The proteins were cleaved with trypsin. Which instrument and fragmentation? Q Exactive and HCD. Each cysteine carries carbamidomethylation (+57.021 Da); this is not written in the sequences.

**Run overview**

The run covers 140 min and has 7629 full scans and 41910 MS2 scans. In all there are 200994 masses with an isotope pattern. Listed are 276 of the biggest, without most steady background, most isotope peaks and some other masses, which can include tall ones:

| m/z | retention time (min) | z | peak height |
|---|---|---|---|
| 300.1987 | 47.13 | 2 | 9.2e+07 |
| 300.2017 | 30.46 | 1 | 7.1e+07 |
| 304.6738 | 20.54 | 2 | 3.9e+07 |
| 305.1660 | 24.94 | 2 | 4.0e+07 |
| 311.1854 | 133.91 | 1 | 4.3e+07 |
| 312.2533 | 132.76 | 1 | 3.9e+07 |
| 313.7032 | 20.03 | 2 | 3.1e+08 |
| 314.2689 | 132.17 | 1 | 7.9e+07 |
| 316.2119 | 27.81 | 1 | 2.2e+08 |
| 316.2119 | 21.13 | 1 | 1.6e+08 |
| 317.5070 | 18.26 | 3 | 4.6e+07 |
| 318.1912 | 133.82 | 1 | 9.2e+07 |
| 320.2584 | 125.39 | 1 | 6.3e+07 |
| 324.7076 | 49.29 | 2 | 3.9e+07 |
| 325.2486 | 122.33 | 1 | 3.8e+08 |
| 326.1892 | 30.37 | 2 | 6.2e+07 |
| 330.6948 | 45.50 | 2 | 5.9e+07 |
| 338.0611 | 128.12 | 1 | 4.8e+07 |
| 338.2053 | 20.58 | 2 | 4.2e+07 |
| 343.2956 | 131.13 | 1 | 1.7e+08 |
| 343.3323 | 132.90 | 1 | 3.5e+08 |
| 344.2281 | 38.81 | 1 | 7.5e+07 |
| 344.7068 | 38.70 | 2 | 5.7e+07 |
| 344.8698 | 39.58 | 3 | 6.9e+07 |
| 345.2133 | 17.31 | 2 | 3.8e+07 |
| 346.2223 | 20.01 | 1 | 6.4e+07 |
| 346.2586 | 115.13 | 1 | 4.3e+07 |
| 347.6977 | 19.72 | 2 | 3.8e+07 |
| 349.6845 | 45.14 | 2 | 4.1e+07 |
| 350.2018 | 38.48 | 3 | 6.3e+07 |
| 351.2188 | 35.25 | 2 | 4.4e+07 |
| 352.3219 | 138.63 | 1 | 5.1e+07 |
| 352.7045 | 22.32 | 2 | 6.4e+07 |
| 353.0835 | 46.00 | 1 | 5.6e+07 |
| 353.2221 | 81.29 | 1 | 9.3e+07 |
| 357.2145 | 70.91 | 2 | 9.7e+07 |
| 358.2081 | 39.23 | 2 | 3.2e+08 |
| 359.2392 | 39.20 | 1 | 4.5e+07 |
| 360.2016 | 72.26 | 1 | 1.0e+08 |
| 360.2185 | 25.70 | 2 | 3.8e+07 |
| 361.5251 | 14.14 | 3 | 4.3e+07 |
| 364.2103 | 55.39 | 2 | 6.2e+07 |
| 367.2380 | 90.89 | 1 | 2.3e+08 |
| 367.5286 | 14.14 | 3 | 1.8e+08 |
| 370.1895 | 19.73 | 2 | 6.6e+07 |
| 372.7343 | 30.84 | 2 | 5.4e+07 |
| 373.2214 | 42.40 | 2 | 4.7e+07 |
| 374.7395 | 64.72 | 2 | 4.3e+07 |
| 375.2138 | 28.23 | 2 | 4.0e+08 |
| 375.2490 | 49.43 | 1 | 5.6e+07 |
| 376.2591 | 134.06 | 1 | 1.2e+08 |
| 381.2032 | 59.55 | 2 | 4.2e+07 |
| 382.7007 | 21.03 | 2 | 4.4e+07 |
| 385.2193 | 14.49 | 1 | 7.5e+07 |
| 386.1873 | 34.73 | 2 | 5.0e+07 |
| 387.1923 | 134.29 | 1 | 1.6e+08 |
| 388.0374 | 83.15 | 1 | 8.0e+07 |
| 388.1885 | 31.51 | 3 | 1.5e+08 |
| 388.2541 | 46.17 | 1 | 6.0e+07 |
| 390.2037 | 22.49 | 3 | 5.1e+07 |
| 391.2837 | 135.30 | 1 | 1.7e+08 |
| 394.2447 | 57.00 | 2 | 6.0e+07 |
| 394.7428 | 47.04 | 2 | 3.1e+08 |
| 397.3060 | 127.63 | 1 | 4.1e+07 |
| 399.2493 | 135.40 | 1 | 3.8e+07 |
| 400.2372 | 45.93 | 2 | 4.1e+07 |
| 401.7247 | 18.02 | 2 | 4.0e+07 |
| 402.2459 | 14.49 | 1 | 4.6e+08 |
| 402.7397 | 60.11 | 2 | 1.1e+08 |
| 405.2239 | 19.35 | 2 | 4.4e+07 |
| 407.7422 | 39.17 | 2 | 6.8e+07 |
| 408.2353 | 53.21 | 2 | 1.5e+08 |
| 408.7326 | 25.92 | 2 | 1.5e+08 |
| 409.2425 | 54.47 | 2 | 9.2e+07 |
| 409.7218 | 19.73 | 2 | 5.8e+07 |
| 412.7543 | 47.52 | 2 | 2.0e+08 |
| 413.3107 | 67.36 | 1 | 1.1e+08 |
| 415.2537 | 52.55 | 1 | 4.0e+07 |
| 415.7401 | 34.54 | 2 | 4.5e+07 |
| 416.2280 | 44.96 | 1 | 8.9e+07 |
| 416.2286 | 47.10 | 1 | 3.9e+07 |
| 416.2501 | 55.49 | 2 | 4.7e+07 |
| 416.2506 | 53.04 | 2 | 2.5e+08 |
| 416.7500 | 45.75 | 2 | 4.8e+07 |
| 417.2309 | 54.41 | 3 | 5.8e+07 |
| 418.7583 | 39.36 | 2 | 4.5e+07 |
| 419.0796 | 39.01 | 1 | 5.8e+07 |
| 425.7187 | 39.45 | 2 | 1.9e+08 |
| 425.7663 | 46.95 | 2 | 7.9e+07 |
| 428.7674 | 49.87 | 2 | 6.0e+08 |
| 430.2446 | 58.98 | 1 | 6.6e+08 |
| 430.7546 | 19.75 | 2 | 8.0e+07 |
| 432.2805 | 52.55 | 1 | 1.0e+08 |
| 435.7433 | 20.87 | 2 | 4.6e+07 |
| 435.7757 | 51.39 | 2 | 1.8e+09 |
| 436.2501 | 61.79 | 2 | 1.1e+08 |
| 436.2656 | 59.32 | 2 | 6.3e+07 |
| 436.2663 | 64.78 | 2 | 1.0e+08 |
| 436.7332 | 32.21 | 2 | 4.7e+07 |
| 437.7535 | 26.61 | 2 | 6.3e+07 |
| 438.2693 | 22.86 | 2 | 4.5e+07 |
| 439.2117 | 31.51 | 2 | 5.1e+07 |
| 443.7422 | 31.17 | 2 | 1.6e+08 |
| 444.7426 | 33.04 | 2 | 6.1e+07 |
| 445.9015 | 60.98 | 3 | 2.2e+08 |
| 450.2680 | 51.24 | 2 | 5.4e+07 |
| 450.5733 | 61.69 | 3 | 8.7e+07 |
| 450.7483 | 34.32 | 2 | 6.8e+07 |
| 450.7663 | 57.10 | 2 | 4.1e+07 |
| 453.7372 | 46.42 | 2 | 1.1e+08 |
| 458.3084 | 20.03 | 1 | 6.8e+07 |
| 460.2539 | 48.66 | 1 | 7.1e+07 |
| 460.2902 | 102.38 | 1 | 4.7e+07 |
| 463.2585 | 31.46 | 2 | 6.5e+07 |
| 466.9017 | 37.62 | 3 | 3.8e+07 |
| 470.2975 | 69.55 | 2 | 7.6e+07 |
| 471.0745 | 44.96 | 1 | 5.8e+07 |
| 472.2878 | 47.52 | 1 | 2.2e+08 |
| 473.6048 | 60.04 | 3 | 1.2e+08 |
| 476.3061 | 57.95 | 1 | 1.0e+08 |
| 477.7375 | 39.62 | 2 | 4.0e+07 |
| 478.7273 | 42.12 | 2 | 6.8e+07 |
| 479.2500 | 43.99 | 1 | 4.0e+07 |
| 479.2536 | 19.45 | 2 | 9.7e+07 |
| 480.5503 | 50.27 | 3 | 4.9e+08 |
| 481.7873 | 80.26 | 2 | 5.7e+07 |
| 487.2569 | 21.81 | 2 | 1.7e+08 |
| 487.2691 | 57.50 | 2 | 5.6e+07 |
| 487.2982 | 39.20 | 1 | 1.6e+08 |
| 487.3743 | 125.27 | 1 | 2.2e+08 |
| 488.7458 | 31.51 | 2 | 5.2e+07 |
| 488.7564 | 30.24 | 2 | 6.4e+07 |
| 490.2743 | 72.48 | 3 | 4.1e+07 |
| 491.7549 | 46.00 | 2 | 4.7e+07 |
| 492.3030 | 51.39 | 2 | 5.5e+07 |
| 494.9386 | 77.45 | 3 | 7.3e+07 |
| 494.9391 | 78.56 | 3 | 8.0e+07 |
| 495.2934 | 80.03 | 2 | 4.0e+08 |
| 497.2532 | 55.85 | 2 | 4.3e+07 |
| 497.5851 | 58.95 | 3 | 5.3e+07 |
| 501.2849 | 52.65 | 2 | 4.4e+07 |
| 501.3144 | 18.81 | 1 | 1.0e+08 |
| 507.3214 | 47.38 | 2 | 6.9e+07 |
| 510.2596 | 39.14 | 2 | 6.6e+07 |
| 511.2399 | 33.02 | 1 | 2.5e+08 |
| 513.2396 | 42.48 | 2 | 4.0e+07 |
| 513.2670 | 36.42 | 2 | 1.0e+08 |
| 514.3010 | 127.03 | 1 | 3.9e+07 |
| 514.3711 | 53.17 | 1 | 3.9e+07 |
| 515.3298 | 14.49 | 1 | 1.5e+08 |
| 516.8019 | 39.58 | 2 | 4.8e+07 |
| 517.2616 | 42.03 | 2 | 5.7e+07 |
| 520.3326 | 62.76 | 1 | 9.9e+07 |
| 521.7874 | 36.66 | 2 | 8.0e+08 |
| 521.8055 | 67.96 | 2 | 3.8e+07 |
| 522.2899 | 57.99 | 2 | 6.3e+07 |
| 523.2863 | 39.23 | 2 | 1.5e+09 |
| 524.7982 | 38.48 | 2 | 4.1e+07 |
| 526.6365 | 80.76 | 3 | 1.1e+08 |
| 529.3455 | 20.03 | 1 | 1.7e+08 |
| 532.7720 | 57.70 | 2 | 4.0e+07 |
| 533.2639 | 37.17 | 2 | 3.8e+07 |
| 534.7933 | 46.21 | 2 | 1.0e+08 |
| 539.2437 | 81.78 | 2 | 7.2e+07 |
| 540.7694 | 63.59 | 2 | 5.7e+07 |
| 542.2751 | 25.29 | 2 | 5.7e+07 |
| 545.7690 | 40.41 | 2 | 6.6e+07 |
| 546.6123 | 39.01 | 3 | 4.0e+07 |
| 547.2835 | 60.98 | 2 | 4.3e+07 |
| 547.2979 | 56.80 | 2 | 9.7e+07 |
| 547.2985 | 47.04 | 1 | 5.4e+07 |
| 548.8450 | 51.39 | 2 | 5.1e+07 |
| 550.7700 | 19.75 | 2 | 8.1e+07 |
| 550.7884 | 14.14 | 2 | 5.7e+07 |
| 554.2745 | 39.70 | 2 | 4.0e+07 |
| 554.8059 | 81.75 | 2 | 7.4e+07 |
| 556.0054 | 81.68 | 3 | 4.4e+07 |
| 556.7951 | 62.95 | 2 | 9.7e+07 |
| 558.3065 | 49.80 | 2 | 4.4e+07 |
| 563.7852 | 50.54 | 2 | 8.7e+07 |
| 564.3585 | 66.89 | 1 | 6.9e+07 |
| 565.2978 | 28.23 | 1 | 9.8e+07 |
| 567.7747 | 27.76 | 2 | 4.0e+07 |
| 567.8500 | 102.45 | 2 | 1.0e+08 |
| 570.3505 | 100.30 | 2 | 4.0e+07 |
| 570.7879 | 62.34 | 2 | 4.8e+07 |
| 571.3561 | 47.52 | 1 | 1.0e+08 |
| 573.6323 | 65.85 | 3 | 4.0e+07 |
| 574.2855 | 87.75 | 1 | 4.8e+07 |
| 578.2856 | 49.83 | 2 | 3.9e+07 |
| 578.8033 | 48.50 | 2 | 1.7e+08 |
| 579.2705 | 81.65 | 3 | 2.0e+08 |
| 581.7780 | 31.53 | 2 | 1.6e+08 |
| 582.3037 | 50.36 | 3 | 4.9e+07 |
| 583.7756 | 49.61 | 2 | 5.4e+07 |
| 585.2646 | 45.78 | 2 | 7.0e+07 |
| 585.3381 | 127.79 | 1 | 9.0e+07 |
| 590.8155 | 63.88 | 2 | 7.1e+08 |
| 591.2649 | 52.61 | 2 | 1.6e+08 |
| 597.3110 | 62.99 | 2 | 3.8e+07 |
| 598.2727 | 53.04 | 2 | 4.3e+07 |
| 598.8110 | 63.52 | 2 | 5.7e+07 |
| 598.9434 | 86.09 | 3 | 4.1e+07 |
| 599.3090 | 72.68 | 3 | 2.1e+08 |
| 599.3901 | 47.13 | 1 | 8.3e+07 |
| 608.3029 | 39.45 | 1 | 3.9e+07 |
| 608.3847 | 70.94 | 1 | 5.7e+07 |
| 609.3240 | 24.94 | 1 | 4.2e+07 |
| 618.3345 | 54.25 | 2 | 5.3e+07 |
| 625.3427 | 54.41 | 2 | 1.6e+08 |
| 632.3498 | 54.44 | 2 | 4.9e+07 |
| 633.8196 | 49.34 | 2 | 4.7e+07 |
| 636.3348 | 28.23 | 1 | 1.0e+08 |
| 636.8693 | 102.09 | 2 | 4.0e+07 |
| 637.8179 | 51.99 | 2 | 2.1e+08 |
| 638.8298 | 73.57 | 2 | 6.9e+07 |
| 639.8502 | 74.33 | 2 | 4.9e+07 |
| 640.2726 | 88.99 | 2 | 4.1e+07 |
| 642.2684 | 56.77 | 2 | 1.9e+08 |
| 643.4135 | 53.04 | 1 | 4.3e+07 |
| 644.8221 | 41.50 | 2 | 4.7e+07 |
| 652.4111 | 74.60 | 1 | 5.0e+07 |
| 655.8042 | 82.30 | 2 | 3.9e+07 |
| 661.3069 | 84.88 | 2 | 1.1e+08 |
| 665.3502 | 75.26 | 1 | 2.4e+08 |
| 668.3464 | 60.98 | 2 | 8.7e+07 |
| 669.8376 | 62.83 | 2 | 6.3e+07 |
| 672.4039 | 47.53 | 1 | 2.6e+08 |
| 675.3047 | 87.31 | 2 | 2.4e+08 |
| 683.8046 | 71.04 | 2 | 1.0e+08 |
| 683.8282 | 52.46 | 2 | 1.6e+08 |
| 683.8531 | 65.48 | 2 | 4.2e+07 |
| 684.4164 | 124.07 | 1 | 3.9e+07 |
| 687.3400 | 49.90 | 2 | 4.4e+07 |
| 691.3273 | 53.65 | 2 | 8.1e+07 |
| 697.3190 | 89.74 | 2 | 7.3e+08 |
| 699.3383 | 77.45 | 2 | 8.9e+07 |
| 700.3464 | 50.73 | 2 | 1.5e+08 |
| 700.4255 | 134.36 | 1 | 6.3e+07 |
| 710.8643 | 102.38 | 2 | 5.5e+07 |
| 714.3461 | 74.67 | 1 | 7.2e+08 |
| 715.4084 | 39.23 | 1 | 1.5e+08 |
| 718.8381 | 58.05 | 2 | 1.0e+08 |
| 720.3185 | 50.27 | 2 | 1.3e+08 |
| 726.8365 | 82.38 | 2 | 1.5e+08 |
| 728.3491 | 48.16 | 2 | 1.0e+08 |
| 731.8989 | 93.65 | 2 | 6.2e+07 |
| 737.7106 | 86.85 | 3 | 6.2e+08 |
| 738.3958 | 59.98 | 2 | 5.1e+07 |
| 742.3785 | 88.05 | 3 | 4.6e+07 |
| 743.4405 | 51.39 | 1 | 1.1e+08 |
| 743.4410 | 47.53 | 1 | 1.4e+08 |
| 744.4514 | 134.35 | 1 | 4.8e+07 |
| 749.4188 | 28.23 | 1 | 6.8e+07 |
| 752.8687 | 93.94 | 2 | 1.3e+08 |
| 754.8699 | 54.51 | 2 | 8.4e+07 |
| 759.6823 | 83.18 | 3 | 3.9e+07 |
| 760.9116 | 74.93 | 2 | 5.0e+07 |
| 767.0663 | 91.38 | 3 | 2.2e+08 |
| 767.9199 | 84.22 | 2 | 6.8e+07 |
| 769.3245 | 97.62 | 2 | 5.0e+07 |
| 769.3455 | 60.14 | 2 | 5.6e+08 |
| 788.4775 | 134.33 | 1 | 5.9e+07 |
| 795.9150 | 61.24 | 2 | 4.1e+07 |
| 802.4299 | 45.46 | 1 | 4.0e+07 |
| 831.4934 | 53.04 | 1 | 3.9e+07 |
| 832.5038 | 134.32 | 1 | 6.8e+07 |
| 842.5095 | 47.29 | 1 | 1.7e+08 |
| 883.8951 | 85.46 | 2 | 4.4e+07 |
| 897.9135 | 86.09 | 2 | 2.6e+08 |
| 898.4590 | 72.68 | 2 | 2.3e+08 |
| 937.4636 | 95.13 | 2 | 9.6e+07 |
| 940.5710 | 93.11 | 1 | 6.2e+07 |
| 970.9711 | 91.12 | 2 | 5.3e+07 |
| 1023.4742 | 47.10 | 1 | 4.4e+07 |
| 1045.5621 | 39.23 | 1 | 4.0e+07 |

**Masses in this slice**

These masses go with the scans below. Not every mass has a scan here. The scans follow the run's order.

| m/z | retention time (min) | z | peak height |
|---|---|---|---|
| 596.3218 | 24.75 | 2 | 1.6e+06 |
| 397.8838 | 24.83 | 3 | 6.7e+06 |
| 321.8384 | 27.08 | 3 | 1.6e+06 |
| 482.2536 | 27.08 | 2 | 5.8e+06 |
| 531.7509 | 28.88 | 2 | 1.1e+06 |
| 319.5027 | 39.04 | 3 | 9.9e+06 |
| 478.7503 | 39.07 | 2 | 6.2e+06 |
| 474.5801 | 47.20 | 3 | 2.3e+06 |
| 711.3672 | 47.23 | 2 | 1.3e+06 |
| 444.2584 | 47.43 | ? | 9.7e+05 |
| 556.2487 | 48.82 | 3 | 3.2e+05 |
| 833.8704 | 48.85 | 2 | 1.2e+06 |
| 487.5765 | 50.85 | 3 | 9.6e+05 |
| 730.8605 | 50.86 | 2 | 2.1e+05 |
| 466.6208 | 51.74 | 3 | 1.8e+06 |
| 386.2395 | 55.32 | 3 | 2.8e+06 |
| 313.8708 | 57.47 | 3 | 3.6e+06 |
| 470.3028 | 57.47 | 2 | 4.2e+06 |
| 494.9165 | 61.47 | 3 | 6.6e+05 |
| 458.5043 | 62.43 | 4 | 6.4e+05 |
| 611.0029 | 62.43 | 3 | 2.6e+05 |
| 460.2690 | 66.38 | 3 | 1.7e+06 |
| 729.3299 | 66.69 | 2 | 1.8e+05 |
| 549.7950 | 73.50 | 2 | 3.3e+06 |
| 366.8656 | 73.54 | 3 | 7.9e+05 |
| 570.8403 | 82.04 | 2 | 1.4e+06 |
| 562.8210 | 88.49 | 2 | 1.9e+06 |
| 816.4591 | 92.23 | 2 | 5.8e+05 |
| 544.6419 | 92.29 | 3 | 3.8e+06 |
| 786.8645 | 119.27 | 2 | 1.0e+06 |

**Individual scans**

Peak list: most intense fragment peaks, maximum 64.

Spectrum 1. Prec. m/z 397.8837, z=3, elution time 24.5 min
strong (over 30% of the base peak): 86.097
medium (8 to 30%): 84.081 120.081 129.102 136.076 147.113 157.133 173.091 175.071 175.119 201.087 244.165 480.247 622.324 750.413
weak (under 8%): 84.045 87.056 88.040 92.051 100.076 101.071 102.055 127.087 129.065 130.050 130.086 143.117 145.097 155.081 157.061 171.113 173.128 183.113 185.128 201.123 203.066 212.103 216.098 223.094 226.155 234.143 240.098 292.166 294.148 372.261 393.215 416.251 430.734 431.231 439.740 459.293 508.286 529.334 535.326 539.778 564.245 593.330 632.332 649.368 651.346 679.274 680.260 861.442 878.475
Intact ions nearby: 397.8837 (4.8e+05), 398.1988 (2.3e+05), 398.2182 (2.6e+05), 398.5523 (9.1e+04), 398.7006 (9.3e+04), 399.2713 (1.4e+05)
Peptide candidates:
- IAEQTNYKPK - 0.99
What each peak is:
y1: 147.113
y2: 244.165
y3: 372.261
y4: 535.326
y5: 649.368
y6: 750.413
y7: 878.475
y7 2+: 439.740
y9 2+: 539.778
b2: 185.128
y1-H2O: 129.102
y1-NH3: 130.086
y2-H2O: 226.155
y5-NH3: 632.332
y7-NH3: 861.442
y7-H2O 2+: 430.734
y7-NH3 2+: 431.231
a2: 157.133
internal-AE-CO: 173.091
internal-AE: 201.087
internal-TN: 216.098
internal-YK: 292.166
imm E-H2O: 84.045
imm K-NH3: 84.081
imm L/I: 86.097
imm N: 87.056
imm Q: 101.071
imm E: 102.055
imm Y: 136.076

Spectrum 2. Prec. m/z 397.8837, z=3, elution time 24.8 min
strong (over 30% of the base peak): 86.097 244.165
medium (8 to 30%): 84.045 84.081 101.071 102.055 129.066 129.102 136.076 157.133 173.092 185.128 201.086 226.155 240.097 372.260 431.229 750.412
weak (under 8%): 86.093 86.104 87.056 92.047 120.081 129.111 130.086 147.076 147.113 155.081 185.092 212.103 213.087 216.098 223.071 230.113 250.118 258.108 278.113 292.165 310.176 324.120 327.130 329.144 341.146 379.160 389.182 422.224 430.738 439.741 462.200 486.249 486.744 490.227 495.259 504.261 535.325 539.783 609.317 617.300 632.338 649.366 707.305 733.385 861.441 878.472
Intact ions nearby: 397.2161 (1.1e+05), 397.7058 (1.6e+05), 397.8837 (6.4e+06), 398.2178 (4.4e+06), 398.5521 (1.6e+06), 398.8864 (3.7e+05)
Same precursor as scan 1 and at about the same time. The peaks in common include scan 1's y2, y3, y4, y5, y6, y7, y7 2+ and y9 2+.
Peptide candidates:
- IAEQTNYKPK - 0.99
What each peak is:
y1: 147.113
y2: 244.165
y3: 372.260
y4: 535.325
y5: 649.366
y6: 750.412
y7: 878.472
y7 2+: 439.741
y8 2+: 504.261
y9 2+: 539.783
b2: 185.128
y1-H2O: 129.102
y1-NH3: 130.086
y2-H2O: 226.155
y5-NH3: 632.338
y6-NH3: 733.385
y7-NH3: 861.441
y7-H2O 2+: 430.738
y7-NH3 2+: 431.229
y8-H2O 2+: 495.259
a2: 157.133
internal-AE-CO: 173.092
internal-AE: 201.086
internal-QT-H2O: 212.103
internal-TN: 216.098
internal-QT: 230.113
internal-EQ-H2O: 240.097
internal-NY-CO: 250.118
internal-EQ: 258.108
internal-NY: 278.113
internal-YK: 292.165
internal-AEQ: 329.144
internal-TNY: 379.160
imm E-H2O: 84.045
imm K-NH3: 84.081
imm L/I: 86.097
imm N: 87.056
imm Q: 101.071
imm E: 102.055
imm Y: 136.076

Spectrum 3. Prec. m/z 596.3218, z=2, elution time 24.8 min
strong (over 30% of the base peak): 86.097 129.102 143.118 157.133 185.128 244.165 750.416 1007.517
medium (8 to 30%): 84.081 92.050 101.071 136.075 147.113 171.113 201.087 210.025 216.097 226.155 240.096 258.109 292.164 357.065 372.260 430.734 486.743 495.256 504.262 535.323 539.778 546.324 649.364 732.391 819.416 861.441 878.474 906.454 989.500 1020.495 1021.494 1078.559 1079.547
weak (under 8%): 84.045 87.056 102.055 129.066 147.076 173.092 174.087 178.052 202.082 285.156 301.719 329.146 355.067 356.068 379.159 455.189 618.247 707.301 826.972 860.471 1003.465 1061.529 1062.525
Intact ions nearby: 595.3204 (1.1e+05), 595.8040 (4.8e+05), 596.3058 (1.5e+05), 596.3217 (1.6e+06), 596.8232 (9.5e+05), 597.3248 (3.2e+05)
Same neutral mass as scan 1, in a different charge state and at about the same time. Recurring here: scan 1's y1, y2, y3, y4, y5, y6, y7 and y9 2+.
Peptide candidates:
- IAEQTNYKPK - 0.99
What each peak is:
y1: 147.113
y2: 244.165
y3: 372.260
y4: 535.323
y5: 649.364
y6: 750.416
y7: 878.474
y8: 1007.517
y8 2+: 504.262
y9: 1078.559
y9 2+: 539.778
b2: 185.128
y1-H2O: 129.102
y2-H2O: 226.155
y7-H2O: 860.471
y7-NH3: 861.441
y7-H2O 2+: 430.734
y8-H2O: 989.500
y8-H2O 2+: 495.256
y9-NH3: 1061.529
a2: 157.133
internal-AE-CO: 173.092
internal-AE: 201.087
internal-TN: 216.097
internal-EQ-H2O: 240.096
internal-EQ: 258.109
internal-YK: 292.164
internal-AEQ: 329.146
internal-TNY: 379.159
imm E-H2O: 84.045
imm K-NH3: 84.081
imm L/I: 86.097
imm N: 87.056
imm Q: 101.071
imm E: 102.055
imm Y: 136.075
y9-NH3 isotope: 1062.525

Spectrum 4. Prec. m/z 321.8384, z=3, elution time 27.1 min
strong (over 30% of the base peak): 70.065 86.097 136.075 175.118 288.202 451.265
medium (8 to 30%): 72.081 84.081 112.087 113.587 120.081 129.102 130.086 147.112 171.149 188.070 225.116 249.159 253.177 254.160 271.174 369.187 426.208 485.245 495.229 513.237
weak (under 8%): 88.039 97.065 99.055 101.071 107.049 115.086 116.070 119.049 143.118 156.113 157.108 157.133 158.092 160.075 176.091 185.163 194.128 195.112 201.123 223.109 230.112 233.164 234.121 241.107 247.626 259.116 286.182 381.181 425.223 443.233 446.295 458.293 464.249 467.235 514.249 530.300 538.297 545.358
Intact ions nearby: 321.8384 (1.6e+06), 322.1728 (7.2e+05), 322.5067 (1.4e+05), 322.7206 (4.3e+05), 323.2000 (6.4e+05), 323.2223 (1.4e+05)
Peptide candidates:
- RPDGSYIR - 0.99
What each peak is:
y1: 175.118
y2: 288.202
y3: 451.265
y4: 538.297
b2: 254.160
b3: 369.187
b4: 426.208
b5: 513.237
y1-H2O: 157.108
y1-NH3: 158.092
y2-NH3: 271.174
b3-H2O 2+: 176.091
b5-H2O: 495.229
a5: 485.245
imm P: 70.065
imm L/I: 86.097
imm D: 88.039
imm R-NH3: 112.087
imm Y: 136.075

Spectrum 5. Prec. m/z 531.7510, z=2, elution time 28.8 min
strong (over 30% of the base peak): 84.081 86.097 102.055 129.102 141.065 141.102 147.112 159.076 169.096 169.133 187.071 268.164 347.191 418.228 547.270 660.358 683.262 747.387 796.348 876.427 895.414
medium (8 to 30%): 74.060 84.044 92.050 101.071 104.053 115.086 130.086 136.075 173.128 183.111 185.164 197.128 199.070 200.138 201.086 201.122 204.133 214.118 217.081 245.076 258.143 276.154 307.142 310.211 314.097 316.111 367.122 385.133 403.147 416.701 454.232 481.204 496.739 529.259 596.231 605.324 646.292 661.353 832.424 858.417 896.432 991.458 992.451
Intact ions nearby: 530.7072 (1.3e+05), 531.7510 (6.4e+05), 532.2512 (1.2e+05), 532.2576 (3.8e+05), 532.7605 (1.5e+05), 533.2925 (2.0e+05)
Peptide candidates:
- ADESIEAAEK - 0.99
What each peak is:
y1: 147.112
y2: 276.154
y3: 347.191
y4: 418.228
y5: 547.270
y6: 660.358
y7: 747.387
y8: 876.427
y9: 991.458
b2: 187.071
b3: 316.111
b4: 403.147
y1-H2O: 129.102
y1-NH3: 130.086
y2-H2O: 258.143
y5-H2O: 529.259
y8-H2O: 858.417
b4-H2O: 385.133
a2: 159.076
internal-SI-CO: 173.128
internal-SI-H2O: 183.111
internal-ES-H2O: 199.070
internal-EA: 201.086
internal-SI: 201.122
internal-ES: 217.081
internal-DE: 245.076
imm E-H2O: 84.044
imm K-NH3: 84.081
imm L/I: 86.097
imm E: 102.055

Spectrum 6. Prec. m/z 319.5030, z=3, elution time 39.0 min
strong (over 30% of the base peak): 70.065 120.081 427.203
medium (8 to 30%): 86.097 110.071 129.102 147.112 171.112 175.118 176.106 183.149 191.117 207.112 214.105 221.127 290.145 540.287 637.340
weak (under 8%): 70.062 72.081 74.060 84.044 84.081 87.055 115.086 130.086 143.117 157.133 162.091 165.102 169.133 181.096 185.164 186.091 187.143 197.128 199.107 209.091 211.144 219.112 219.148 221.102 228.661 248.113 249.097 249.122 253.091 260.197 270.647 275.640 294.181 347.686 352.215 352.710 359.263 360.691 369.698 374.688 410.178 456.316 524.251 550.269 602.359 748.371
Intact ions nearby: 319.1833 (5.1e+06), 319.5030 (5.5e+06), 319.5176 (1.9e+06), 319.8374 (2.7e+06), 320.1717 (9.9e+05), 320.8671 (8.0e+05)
Peptide candidates:
- AFTPLHDR - 0.99
What each peak is:
y1: 175.118
y2: 290.145
y3: 427.203
y3 2+: 214.105
y4: 540.287
y4 2+: 270.647
y5: 637.340
y6 2+: 369.698
b2: 219.112
y3-NH3: 410.178
y6-H2O 2+: 360.691
a2: 191.117
internal-TP-CO: 171.112
internal-TP-H2O: 181.096
internal-PL-CO: 183.149
internal-TP: 199.107
internal-PL: 211.144
internal-FT-CO: 221.127
internal-FT: 249.122
internal-HD: 253.091
imm P: 70.065
imm T: 74.060
imm L/I: 86.097
imm H: 110.071
imm F: 120.081

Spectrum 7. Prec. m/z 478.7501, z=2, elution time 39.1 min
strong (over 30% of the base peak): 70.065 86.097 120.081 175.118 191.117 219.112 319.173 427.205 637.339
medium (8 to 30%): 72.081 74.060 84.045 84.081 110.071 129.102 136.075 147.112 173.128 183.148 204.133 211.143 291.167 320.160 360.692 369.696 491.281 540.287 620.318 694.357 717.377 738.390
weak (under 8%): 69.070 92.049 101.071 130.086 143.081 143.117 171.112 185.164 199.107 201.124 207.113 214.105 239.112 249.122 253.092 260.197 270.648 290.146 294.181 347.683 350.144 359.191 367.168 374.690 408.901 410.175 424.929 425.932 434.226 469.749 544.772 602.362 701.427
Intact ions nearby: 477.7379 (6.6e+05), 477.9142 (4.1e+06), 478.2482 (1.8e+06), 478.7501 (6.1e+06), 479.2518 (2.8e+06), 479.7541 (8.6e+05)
Same neutral mass as scan 6, in a different charge state and at about the same time. Recurring here: that scan's b2, y1, y2, y3, y4, y4 2+, y5 and y6 2+.
Peptide candidates:
- AFTPLHDR - 0.99
What each peak is:
y1: 175.118
y2: 290.146
y3: 427.205
y4: 540.287
y4 2+: 270.648
y5: 637.339
y5 2+: 319.173
y6: 738.390
y6 2+: 369.696
b2: 219.112
b3: 320.160
y3-NH3: 410.175
y5-NH3: 620.318
y6-H2O 2+: 360.692
y7-H2O 2+: 434.226
a2: 191.117
prec-H2O 2+: 469.749
internal-TP-CO: 171.112
internal-PL-CO: 183.148
internal-TP: 199.107
internal-PL: 211.143
internal-FT: 249.122
internal-HD: 253.092
imm P: 70.065
imm T: 74.060
imm L/I: 86.097
imm H: 110.071
imm F: 120.081

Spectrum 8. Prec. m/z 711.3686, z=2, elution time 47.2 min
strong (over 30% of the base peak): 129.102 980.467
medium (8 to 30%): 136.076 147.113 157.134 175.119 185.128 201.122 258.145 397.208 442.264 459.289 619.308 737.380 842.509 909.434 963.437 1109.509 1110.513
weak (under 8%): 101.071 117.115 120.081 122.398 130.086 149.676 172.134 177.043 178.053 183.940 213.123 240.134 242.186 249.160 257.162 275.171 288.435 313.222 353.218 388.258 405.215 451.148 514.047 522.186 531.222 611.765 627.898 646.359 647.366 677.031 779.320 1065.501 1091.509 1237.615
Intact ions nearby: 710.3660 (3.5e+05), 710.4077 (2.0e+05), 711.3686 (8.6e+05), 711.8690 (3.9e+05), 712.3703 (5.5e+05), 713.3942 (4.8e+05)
Peptide candidates:
- ALKEAGDYEGLQK - 0.99
What each peak is:
y1: 147.113
y2: 275.171
y3: 388.258
y6: 737.380
y8: 909.434
y9: 980.467
y10: 1109.509
y11: 1237.615
y11 2+: 619.308
b2: 185.128
b3: 313.222
b4: 442.264
y1-H2O: 129.102
y1-NH3: 130.086
y2-H2O: 257.162
y2-NH3: 258.145
y9-NH3: 963.437
y10-H2O: 1091.509
a2: 157.134
imm Q: 101.071
imm Y: 136.076
y10 isotope: 1110.513

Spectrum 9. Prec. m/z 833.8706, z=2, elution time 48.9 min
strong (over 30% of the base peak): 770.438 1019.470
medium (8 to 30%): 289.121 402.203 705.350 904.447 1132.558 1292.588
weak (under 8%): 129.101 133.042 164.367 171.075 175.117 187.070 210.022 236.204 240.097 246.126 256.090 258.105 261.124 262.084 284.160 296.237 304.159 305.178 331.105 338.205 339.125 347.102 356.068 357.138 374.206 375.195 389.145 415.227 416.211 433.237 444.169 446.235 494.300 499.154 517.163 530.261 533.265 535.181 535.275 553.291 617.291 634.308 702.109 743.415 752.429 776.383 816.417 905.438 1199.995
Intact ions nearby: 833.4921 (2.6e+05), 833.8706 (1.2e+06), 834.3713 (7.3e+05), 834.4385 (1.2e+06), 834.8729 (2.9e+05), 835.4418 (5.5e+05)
Peptide candidates:
- ADSTCIDAGAATSAAER - 0.99
What each peak is:
y1: 175.117
y2: 304.159
y3: 375.195
y4: 446.235
y5: 533.265
y6: 634.308
y7: 705.350
y8: 776.383
y10: 904.447
y11: 1019.470
y12: 1132.558
y13: 1292.588
b2: 187.070
b5: 535.181
y6-NH3: 617.291
b3-H2O: 256.090
b4-H2O: 357.138
b5-H2O: 517.163
internal-CID: 389.145
imm C(cam): 133.042

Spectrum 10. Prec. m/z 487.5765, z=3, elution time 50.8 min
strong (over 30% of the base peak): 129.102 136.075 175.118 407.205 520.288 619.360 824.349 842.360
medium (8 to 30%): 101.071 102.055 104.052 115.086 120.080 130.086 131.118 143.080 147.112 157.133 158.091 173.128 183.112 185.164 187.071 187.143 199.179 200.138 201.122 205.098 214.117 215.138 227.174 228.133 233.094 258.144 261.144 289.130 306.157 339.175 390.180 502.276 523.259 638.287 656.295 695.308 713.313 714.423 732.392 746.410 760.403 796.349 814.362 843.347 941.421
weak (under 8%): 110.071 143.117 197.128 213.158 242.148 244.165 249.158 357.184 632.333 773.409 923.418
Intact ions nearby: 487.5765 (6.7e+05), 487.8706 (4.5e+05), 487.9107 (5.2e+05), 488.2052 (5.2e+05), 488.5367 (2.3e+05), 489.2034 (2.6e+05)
Peptide candidates:
- EARPSDGEVLTMR - 0.99
What each peak is:
y1: 175.118
y2: 306.157
y3: 407.205
y4: 520.288
y5: 619.360
b3: 357.184
b6: 656.295
b7: 713.313
b8: 842.360
b9: 941.421
y1-NH3: 158.091
y2-NH3: 289.130
y3-NH3: 390.180
y4-H2O: 502.276
b3-H2O: 339.175
b5-H2O: 523.259
b6-H2O: 638.287
b7-H2O: 695.308
b8-H2O: 824.349
b9-H2O: 923.418
a1: 102.055
a8: 814.362
internal-VL-CO: 185.164
internal-GE: 187.071
internal-LT-CO: 187.143
internal-LT-H2O: 197.128
internal-TM-CO: 205.098
internal-VL: 213.158
internal-LT: 215.138
internal-TM: 233.094
imm M: 104.052

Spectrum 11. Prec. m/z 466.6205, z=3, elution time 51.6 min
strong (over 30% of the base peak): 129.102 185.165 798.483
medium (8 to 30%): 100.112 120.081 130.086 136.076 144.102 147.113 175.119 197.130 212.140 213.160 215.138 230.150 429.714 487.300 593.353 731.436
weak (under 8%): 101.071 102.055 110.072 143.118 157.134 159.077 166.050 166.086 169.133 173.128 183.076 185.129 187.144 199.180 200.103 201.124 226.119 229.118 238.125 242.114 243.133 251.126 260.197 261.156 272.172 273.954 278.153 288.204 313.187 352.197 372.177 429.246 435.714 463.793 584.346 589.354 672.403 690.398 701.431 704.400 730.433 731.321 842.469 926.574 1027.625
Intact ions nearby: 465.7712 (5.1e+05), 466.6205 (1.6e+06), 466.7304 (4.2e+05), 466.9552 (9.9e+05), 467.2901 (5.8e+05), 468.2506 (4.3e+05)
Peptide candidates:
- LVGTTKPTIQAIR - 0.99
What each peak is:
y1: 175.119
y2: 288.204
y4: 487.300
y6: 701.431
y8: 926.574
y8 2+: 463.793
y9: 1027.625
y11 2+: 593.353
b2: 213.160
y11-H2O 2+: 584.346
a2: 185.165
internal-IQA: 313.187
imm Q: 101.071

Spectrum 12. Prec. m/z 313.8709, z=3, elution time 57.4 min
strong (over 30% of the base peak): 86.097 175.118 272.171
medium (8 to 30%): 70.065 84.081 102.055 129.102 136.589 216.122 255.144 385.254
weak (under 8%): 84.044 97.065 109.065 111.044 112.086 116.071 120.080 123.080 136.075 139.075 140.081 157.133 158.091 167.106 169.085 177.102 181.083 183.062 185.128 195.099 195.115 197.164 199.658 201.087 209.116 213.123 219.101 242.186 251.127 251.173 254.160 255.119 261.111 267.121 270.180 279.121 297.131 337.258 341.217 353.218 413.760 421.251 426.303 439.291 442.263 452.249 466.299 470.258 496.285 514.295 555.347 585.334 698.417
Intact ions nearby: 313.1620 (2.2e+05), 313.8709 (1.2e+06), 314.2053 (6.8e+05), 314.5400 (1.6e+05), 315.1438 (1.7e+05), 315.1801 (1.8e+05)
Peptide candidates:
- LKLAELPR - 0.99
What each peak is:
y1: 175.118
y2: 272.171
y2 2+: 136.589
y3: 385.254
y4: 514.295
y5: 585.334
y6: 698.417
y7 2+: 413.760
b2: 242.186
b4: 426.303
b5: 555.347
y1-NH3: 158.091
y2-H2O: 254.160
y2-NH3: 255.144
y4-H2O: 496.285
b3-H2O: 337.258
internal-LA-CO: 157.133
internal-LA: 185.128
internal-AE: 201.087
internal-KLAE: 442.263
imm P: 70.065
imm E-H2O: 84.044
imm K-NH3: 84.081
imm L/I: 86.097
imm E: 102.055
imm R-NH3: 112.086

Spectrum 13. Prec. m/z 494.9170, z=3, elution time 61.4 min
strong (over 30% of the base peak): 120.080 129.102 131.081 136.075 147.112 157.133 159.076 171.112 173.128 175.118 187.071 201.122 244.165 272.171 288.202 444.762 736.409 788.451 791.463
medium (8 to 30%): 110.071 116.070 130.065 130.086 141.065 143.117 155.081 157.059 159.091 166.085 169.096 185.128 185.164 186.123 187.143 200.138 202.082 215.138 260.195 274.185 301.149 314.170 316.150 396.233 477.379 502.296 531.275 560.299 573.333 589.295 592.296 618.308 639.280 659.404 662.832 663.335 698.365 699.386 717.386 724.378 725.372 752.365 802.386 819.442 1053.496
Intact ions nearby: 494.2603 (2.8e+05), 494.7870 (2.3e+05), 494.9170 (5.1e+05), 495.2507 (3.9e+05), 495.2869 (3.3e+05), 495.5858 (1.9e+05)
Peptide candidates:
- DALSNVM(ox)PHVEVR - 0.99
What each peak is:
y1: 175.118
y2: 274.185
y4: 502.296
y6: 736.409
y10 2+: 592.296
b2: 187.071
y7-CH4SO: 819.442
y10-CH4SO 2+: 560.299
a2: 159.076
imm H: 110.071

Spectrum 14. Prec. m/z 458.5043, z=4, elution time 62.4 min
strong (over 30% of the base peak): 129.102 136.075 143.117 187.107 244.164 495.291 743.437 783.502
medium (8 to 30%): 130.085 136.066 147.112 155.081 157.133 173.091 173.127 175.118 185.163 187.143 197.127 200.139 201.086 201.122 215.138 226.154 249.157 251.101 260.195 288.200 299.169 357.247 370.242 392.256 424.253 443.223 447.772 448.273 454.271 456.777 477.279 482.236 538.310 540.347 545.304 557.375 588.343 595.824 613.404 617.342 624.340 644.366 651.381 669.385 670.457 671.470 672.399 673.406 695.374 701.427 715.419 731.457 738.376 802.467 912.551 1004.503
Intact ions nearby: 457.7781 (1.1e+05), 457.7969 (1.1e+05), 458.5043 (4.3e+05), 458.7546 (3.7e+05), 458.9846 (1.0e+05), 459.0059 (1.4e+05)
Peptide candidates:
- AALKEAGDYEGLQKLPK - 0.99
What each peak is:
y1: 147.112
y2: 244.164
y3: 357.247
y5: 613.404
y7: 783.502
y7 2+: 392.256
y8: 912.551
y8 2+: 456.777
y9 2+: 538.310
y10 2+: 595.824
y11 2+: 624.340
y1-H2O: 129.102
y1-NH3: 130.085
y2-H2O: 226.154
y8-H2O 2+: 447.772
y8-NH3 2+: 448.273
b5-H2O: 495.291
b8-H2O: 738.376
internal-GLQ: 299.169
internal-LQK: 370.242
imm Y: 136.075

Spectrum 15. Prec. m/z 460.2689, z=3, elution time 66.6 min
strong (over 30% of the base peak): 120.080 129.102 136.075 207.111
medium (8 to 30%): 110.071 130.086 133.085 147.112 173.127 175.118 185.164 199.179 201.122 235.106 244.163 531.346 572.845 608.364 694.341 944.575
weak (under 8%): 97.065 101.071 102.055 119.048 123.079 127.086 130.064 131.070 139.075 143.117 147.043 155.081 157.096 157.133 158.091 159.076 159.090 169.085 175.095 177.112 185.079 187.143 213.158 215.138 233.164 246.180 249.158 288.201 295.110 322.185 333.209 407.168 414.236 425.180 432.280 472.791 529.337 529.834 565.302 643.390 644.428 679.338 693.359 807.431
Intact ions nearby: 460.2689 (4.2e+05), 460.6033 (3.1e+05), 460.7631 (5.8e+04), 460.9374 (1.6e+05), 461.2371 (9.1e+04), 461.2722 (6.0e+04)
Peptide candidates: no peptide assigned

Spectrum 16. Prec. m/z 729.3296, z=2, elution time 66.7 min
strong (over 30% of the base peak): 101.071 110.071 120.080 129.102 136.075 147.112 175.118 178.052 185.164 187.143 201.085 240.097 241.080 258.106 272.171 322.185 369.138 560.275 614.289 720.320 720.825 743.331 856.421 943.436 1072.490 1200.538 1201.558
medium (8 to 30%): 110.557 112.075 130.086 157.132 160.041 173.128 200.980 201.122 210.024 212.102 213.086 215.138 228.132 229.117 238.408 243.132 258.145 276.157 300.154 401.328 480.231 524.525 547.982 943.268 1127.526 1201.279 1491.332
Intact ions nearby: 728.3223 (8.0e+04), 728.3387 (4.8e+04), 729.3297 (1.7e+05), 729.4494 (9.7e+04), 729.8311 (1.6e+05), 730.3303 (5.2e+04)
Peptide candidates:
- QEQESLEYEFR - 0.99
What each peak is:
y1: 175.118
y2: 322.185
y4: 614.289
y5: 743.331
y6: 856.421
y7: 943.436
y8: 1072.490
y9: 1200.538
b2: 258.106
b2-H2O: 240.097
b2-NH3: 241.080
b3-NH3: 369.138
a1: 101.071
prec-H2O 2+: 720.320
prec-NH3 2+: 720.825
internal-SL-CO: 173.128
internal-SL: 201.122
internal-LE-CO: 215.138
internal-LE: 243.132
imm F: 120.080
imm Y: 136.075

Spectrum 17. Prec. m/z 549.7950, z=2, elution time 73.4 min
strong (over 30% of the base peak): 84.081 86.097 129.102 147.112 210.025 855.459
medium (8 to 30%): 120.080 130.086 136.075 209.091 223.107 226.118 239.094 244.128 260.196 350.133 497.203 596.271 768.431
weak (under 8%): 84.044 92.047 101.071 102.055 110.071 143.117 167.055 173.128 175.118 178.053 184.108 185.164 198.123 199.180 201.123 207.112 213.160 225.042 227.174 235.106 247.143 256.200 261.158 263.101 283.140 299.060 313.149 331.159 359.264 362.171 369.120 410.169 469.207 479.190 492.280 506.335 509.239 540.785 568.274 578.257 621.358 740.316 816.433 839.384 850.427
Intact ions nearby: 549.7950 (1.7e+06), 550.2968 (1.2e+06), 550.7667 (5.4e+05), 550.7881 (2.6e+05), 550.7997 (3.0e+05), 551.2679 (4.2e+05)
Peptide candidates:
- DKSFDFVIK - 0.99
What each peak is:
y1: 147.112
y2: 260.196
y3: 359.264
y4: 506.335
y5: 621.358
y6: 768.431
y7: 855.459
y8 2+: 492.280
b2: 244.128
b3: 331.159
b6: 740.316
b7: 839.384
y1-H2O: 129.102
y1-NH3: 130.086
b2-H2O: 226.118
b3-H2O: 313.149
prec-H2O 2+: 540.785
internal-VI-CO: 185.164
internal-SF-CO: 207.112
internal-VI: 213.160
internal-SF: 235.106
internal-FV: 247.143
internal-FD: 263.101
internal-SFD: 350.133
internal-DFV: 362.171
internal-FDF: 410.169
internal-SFDF: 497.203
internal-FDFV: 509.239
imm K-NH3: 84.081
imm L/I: 86.097
imm F: 120.080

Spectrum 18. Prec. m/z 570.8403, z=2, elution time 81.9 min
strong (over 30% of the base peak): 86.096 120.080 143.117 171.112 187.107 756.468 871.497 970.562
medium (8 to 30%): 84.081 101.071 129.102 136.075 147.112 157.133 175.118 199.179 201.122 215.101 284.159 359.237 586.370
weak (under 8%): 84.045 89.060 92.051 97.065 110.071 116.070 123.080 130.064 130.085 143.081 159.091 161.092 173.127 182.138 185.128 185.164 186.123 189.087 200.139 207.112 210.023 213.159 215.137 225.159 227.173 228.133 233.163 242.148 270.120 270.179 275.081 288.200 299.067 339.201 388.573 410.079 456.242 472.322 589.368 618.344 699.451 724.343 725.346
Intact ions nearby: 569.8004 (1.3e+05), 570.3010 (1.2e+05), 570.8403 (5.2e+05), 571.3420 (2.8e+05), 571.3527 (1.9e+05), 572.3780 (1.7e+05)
Peptide candidates:
- AVVDGLNIAIR - 0.99
What each peak is:
y1: 175.118
y2: 288.200
y3: 359.237
y4: 472.322
y5: 586.370
y6: 699.451
y7: 756.468
y8: 871.497
y9: 970.562
b2: 171.112
b3: 270.179
a2: 143.117
internal-IA-CO: 157.133
internal-IA: 185.128
internal-VD-CO: 187.107
internal-LN-CO: 200.139
internal-VD: 215.101
internal-LN: 228.133
imm L/I: 86.096

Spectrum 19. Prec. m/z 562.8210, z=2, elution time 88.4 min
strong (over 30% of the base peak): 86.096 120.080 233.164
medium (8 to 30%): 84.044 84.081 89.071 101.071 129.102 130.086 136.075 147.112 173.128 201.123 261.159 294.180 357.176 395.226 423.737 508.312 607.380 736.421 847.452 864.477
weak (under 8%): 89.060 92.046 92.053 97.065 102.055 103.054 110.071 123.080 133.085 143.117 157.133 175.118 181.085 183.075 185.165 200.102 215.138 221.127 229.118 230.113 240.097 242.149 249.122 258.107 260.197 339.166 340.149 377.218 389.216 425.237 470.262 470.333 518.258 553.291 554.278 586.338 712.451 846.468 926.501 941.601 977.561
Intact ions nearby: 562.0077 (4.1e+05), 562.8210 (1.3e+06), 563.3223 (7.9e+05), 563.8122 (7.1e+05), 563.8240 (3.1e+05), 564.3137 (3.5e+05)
Peptide candidates:
- LFAGEVTFLK - 0.85
What each peak is:
y1: 147.112
y2: 260.197
y4: 508.312
y5: 607.380
y6: 736.421
y8: 864.477
b2: 261.159
b4: 389.216
b5: 518.258
y1-H2O: 129.102
y1-NH3: 130.086
y8-H2O: 846.468
y8-H2O 2+: 423.737
a2: 233.164
internal-VT-CO: 173.128
internal-VT: 201.123
internal-TF-CO: 221.127
internal-EV: 229.118
internal-AGE-H2O: 240.097
internal-TF: 249.122
internal-AGE: 258.107
internal-AGEV: 357.176
imm E-H2O: 84.044
imm K-NH3: 84.081
imm L/I: 86.096
imm E: 102.055
imm F: 120.080

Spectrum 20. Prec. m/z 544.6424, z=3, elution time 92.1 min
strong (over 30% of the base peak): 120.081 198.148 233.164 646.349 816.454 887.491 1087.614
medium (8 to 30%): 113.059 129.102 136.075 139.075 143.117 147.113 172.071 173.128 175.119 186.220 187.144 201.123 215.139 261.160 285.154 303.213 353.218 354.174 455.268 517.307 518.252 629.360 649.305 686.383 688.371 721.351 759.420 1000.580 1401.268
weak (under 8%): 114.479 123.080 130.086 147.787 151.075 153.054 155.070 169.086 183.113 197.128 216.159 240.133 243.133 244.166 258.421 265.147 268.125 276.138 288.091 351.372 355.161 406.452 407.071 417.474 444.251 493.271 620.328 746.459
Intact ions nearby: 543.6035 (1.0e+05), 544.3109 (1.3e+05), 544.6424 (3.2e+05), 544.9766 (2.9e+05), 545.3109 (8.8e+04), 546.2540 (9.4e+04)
Peptide candidates:
- FINGLSLAGIEVDRK - 0.99
What each peak is:
y1: 147.113
y2: 303.213
y4: 517.307
y5: 646.349
y8: 887.491
y8 2+: 444.251
y9: 1000.580
y10: 1087.614
y12 2+: 629.360
y13 2+: 686.383
b2: 261.160
b8: 816.454
y1-H2O: 129.102
y1-NH3: 130.086
a2: 233.164
internal-NG: 172.071
internal-LS-CO: 173.128
internal-LS-H2O: 183.113
internal-LS: 201.123
internal-IE-CO: 215.139
internal-IE: 243.133
internal-ING: 285.154
imm F: 120.081

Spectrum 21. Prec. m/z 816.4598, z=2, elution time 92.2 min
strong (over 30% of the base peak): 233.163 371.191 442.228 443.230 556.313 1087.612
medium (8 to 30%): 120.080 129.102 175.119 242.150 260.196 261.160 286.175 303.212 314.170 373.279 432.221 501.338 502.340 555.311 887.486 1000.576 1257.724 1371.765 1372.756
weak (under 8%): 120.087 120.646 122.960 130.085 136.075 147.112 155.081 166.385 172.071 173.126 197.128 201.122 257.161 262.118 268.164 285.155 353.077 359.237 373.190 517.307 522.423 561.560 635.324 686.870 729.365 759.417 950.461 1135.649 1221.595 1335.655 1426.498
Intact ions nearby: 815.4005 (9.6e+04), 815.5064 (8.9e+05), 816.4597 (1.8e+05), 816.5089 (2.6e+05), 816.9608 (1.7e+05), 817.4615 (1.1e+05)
Same neutral mass as scan 20, in a different charge state and at about the same time. The peaks in common include that scan's b2, y1, y2, y4, y8, y9 and y10.
Peptide candidates:
- FINGLSLAGIEVDRK - 0.99
What each peak is:
y1: 147.112
y2: 303.212
y4: 517.307
y8: 887.486
y9: 1000.576
y10: 1087.612
y12: 1257.724
y13: 1371.765
b2: 261.160
b4: 432.221
y1-H2O: 129.102
y1-NH3: 130.085
a2: 233.163
internal-LAG: 242.150
internal-ING: 285.155
internal-AGIE: 371.191
imm F: 120.080

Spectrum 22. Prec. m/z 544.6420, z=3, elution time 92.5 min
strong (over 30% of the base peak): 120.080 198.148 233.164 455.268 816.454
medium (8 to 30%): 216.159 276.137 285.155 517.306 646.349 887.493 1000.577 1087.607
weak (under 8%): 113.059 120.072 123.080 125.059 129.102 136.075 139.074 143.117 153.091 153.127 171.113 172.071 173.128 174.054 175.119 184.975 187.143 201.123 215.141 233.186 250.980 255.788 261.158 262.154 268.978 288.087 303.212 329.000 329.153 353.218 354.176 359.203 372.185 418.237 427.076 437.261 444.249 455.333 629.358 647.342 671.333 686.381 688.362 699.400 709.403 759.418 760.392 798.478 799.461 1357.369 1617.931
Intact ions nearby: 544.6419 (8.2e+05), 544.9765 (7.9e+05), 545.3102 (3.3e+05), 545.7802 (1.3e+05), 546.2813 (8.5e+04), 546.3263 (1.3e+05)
The same neutral mass as scan 21, in a different charge state and at about the same time. Recurring here: scan 21's b2, y2, y4, y8, y9 and y10.
Peptide candidates:
- FINGLSLAGIEVDRK - 0.99
What each peak is:
y2: 303.212
y3: 418.237
y4: 517.306
y5: 646.349
y8: 887.493
y8 2+: 444.249
y9: 1000.577
y10: 1087.607
y12 2+: 629.358
y13 2+: 686.381
b2: 261.158
b8: 816.454
y1-H2O: 129.102
a2: 233.164
internal-ING: 285.155
internal-NGLS: 372.185
imm F: 120.080

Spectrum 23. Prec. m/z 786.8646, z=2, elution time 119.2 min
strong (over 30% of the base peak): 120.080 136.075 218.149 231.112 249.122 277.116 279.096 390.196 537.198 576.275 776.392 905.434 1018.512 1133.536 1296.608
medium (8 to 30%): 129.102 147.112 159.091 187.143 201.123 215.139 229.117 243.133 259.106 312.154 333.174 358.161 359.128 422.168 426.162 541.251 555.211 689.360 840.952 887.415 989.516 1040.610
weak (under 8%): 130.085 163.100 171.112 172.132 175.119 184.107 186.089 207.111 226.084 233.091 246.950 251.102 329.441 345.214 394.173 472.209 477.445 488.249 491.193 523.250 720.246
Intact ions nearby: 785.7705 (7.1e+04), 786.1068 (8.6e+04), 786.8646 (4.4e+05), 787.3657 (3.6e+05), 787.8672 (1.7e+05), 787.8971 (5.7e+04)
Peptide candidates:
- EFYDIESLWGDAK - 0.99
What each peak is:
y1: 147.112
y2: 218.149
y3: 333.174
y4: 390.196
y5: 576.275
y6: 689.360
y7: 776.392
y8: 905.434
y9: 1018.512
y10: 1133.536
y11: 1296.608
b2: 277.116
b4: 555.211
y1-H2O: 129.102
y1-NH3: 130.085
y2-NH3: 201.123
y8-H2O: 887.415
b2-H2O: 259.106
b3-H2O: 422.168
b4-H2O: 537.198
a2: 249.122
internal-IE-CO: 215.139
internal-DI: 229.117
internal-IE: 243.133
internal-YD-CO: 251.102
internal-YD: 279.096
internal-DIE: 358.161
internal-FYD: 426.162
imm F: 120.080
imm Y: 136.075
imm W: 159.091

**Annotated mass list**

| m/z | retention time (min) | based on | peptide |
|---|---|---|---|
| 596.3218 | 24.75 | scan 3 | IAEQTNYKPK |
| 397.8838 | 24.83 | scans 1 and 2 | IAEQTNYKPK |
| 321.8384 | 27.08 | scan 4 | RPDGSYIR |
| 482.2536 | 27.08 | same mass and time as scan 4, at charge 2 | RPDGSYIR |
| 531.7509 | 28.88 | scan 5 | ADESIEAAEK |
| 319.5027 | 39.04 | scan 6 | AFTPLHDR |
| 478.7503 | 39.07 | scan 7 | AFTPLHDR |
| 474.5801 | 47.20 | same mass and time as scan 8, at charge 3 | ALKEAGDYEGLQK |
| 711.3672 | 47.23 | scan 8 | ALKEAGDYEGLQK |
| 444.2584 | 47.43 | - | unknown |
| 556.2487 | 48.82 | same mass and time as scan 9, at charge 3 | ADSTCIDAGAATSAAER |
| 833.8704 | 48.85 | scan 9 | ADSTCIDAGAATSAAER |
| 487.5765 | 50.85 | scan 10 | EARPSDGEVLTMR |
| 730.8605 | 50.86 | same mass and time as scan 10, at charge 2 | EARPSDGEVLTMR |
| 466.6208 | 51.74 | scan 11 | LVGTTKPTIQAIR |
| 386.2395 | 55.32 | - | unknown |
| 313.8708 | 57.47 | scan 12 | LKLAELPR |
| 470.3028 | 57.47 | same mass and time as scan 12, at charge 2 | LKLAELPR |
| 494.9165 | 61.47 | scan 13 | DALSNVM(ox)PHVEVR |
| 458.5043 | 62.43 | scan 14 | AALKEAGDYEGLQKLPK |
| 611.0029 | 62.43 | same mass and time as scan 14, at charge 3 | AALKEAGDYEGLQKLPK |
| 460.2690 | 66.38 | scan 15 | unknown |
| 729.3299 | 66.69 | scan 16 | QEQESLEYEFR |
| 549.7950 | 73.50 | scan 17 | DKSFDFVIK |
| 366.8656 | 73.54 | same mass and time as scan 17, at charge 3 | DKSFDFVIK |
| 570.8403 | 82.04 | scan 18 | AVVDGLNIAIR |
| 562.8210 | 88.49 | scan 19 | LFAGEVTFLK |
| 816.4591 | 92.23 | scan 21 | FINGLSLAGIEVDRK |
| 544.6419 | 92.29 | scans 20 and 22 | FINGLSLAGIEVDRK |
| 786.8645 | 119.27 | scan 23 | EFYDIESLWGDAK |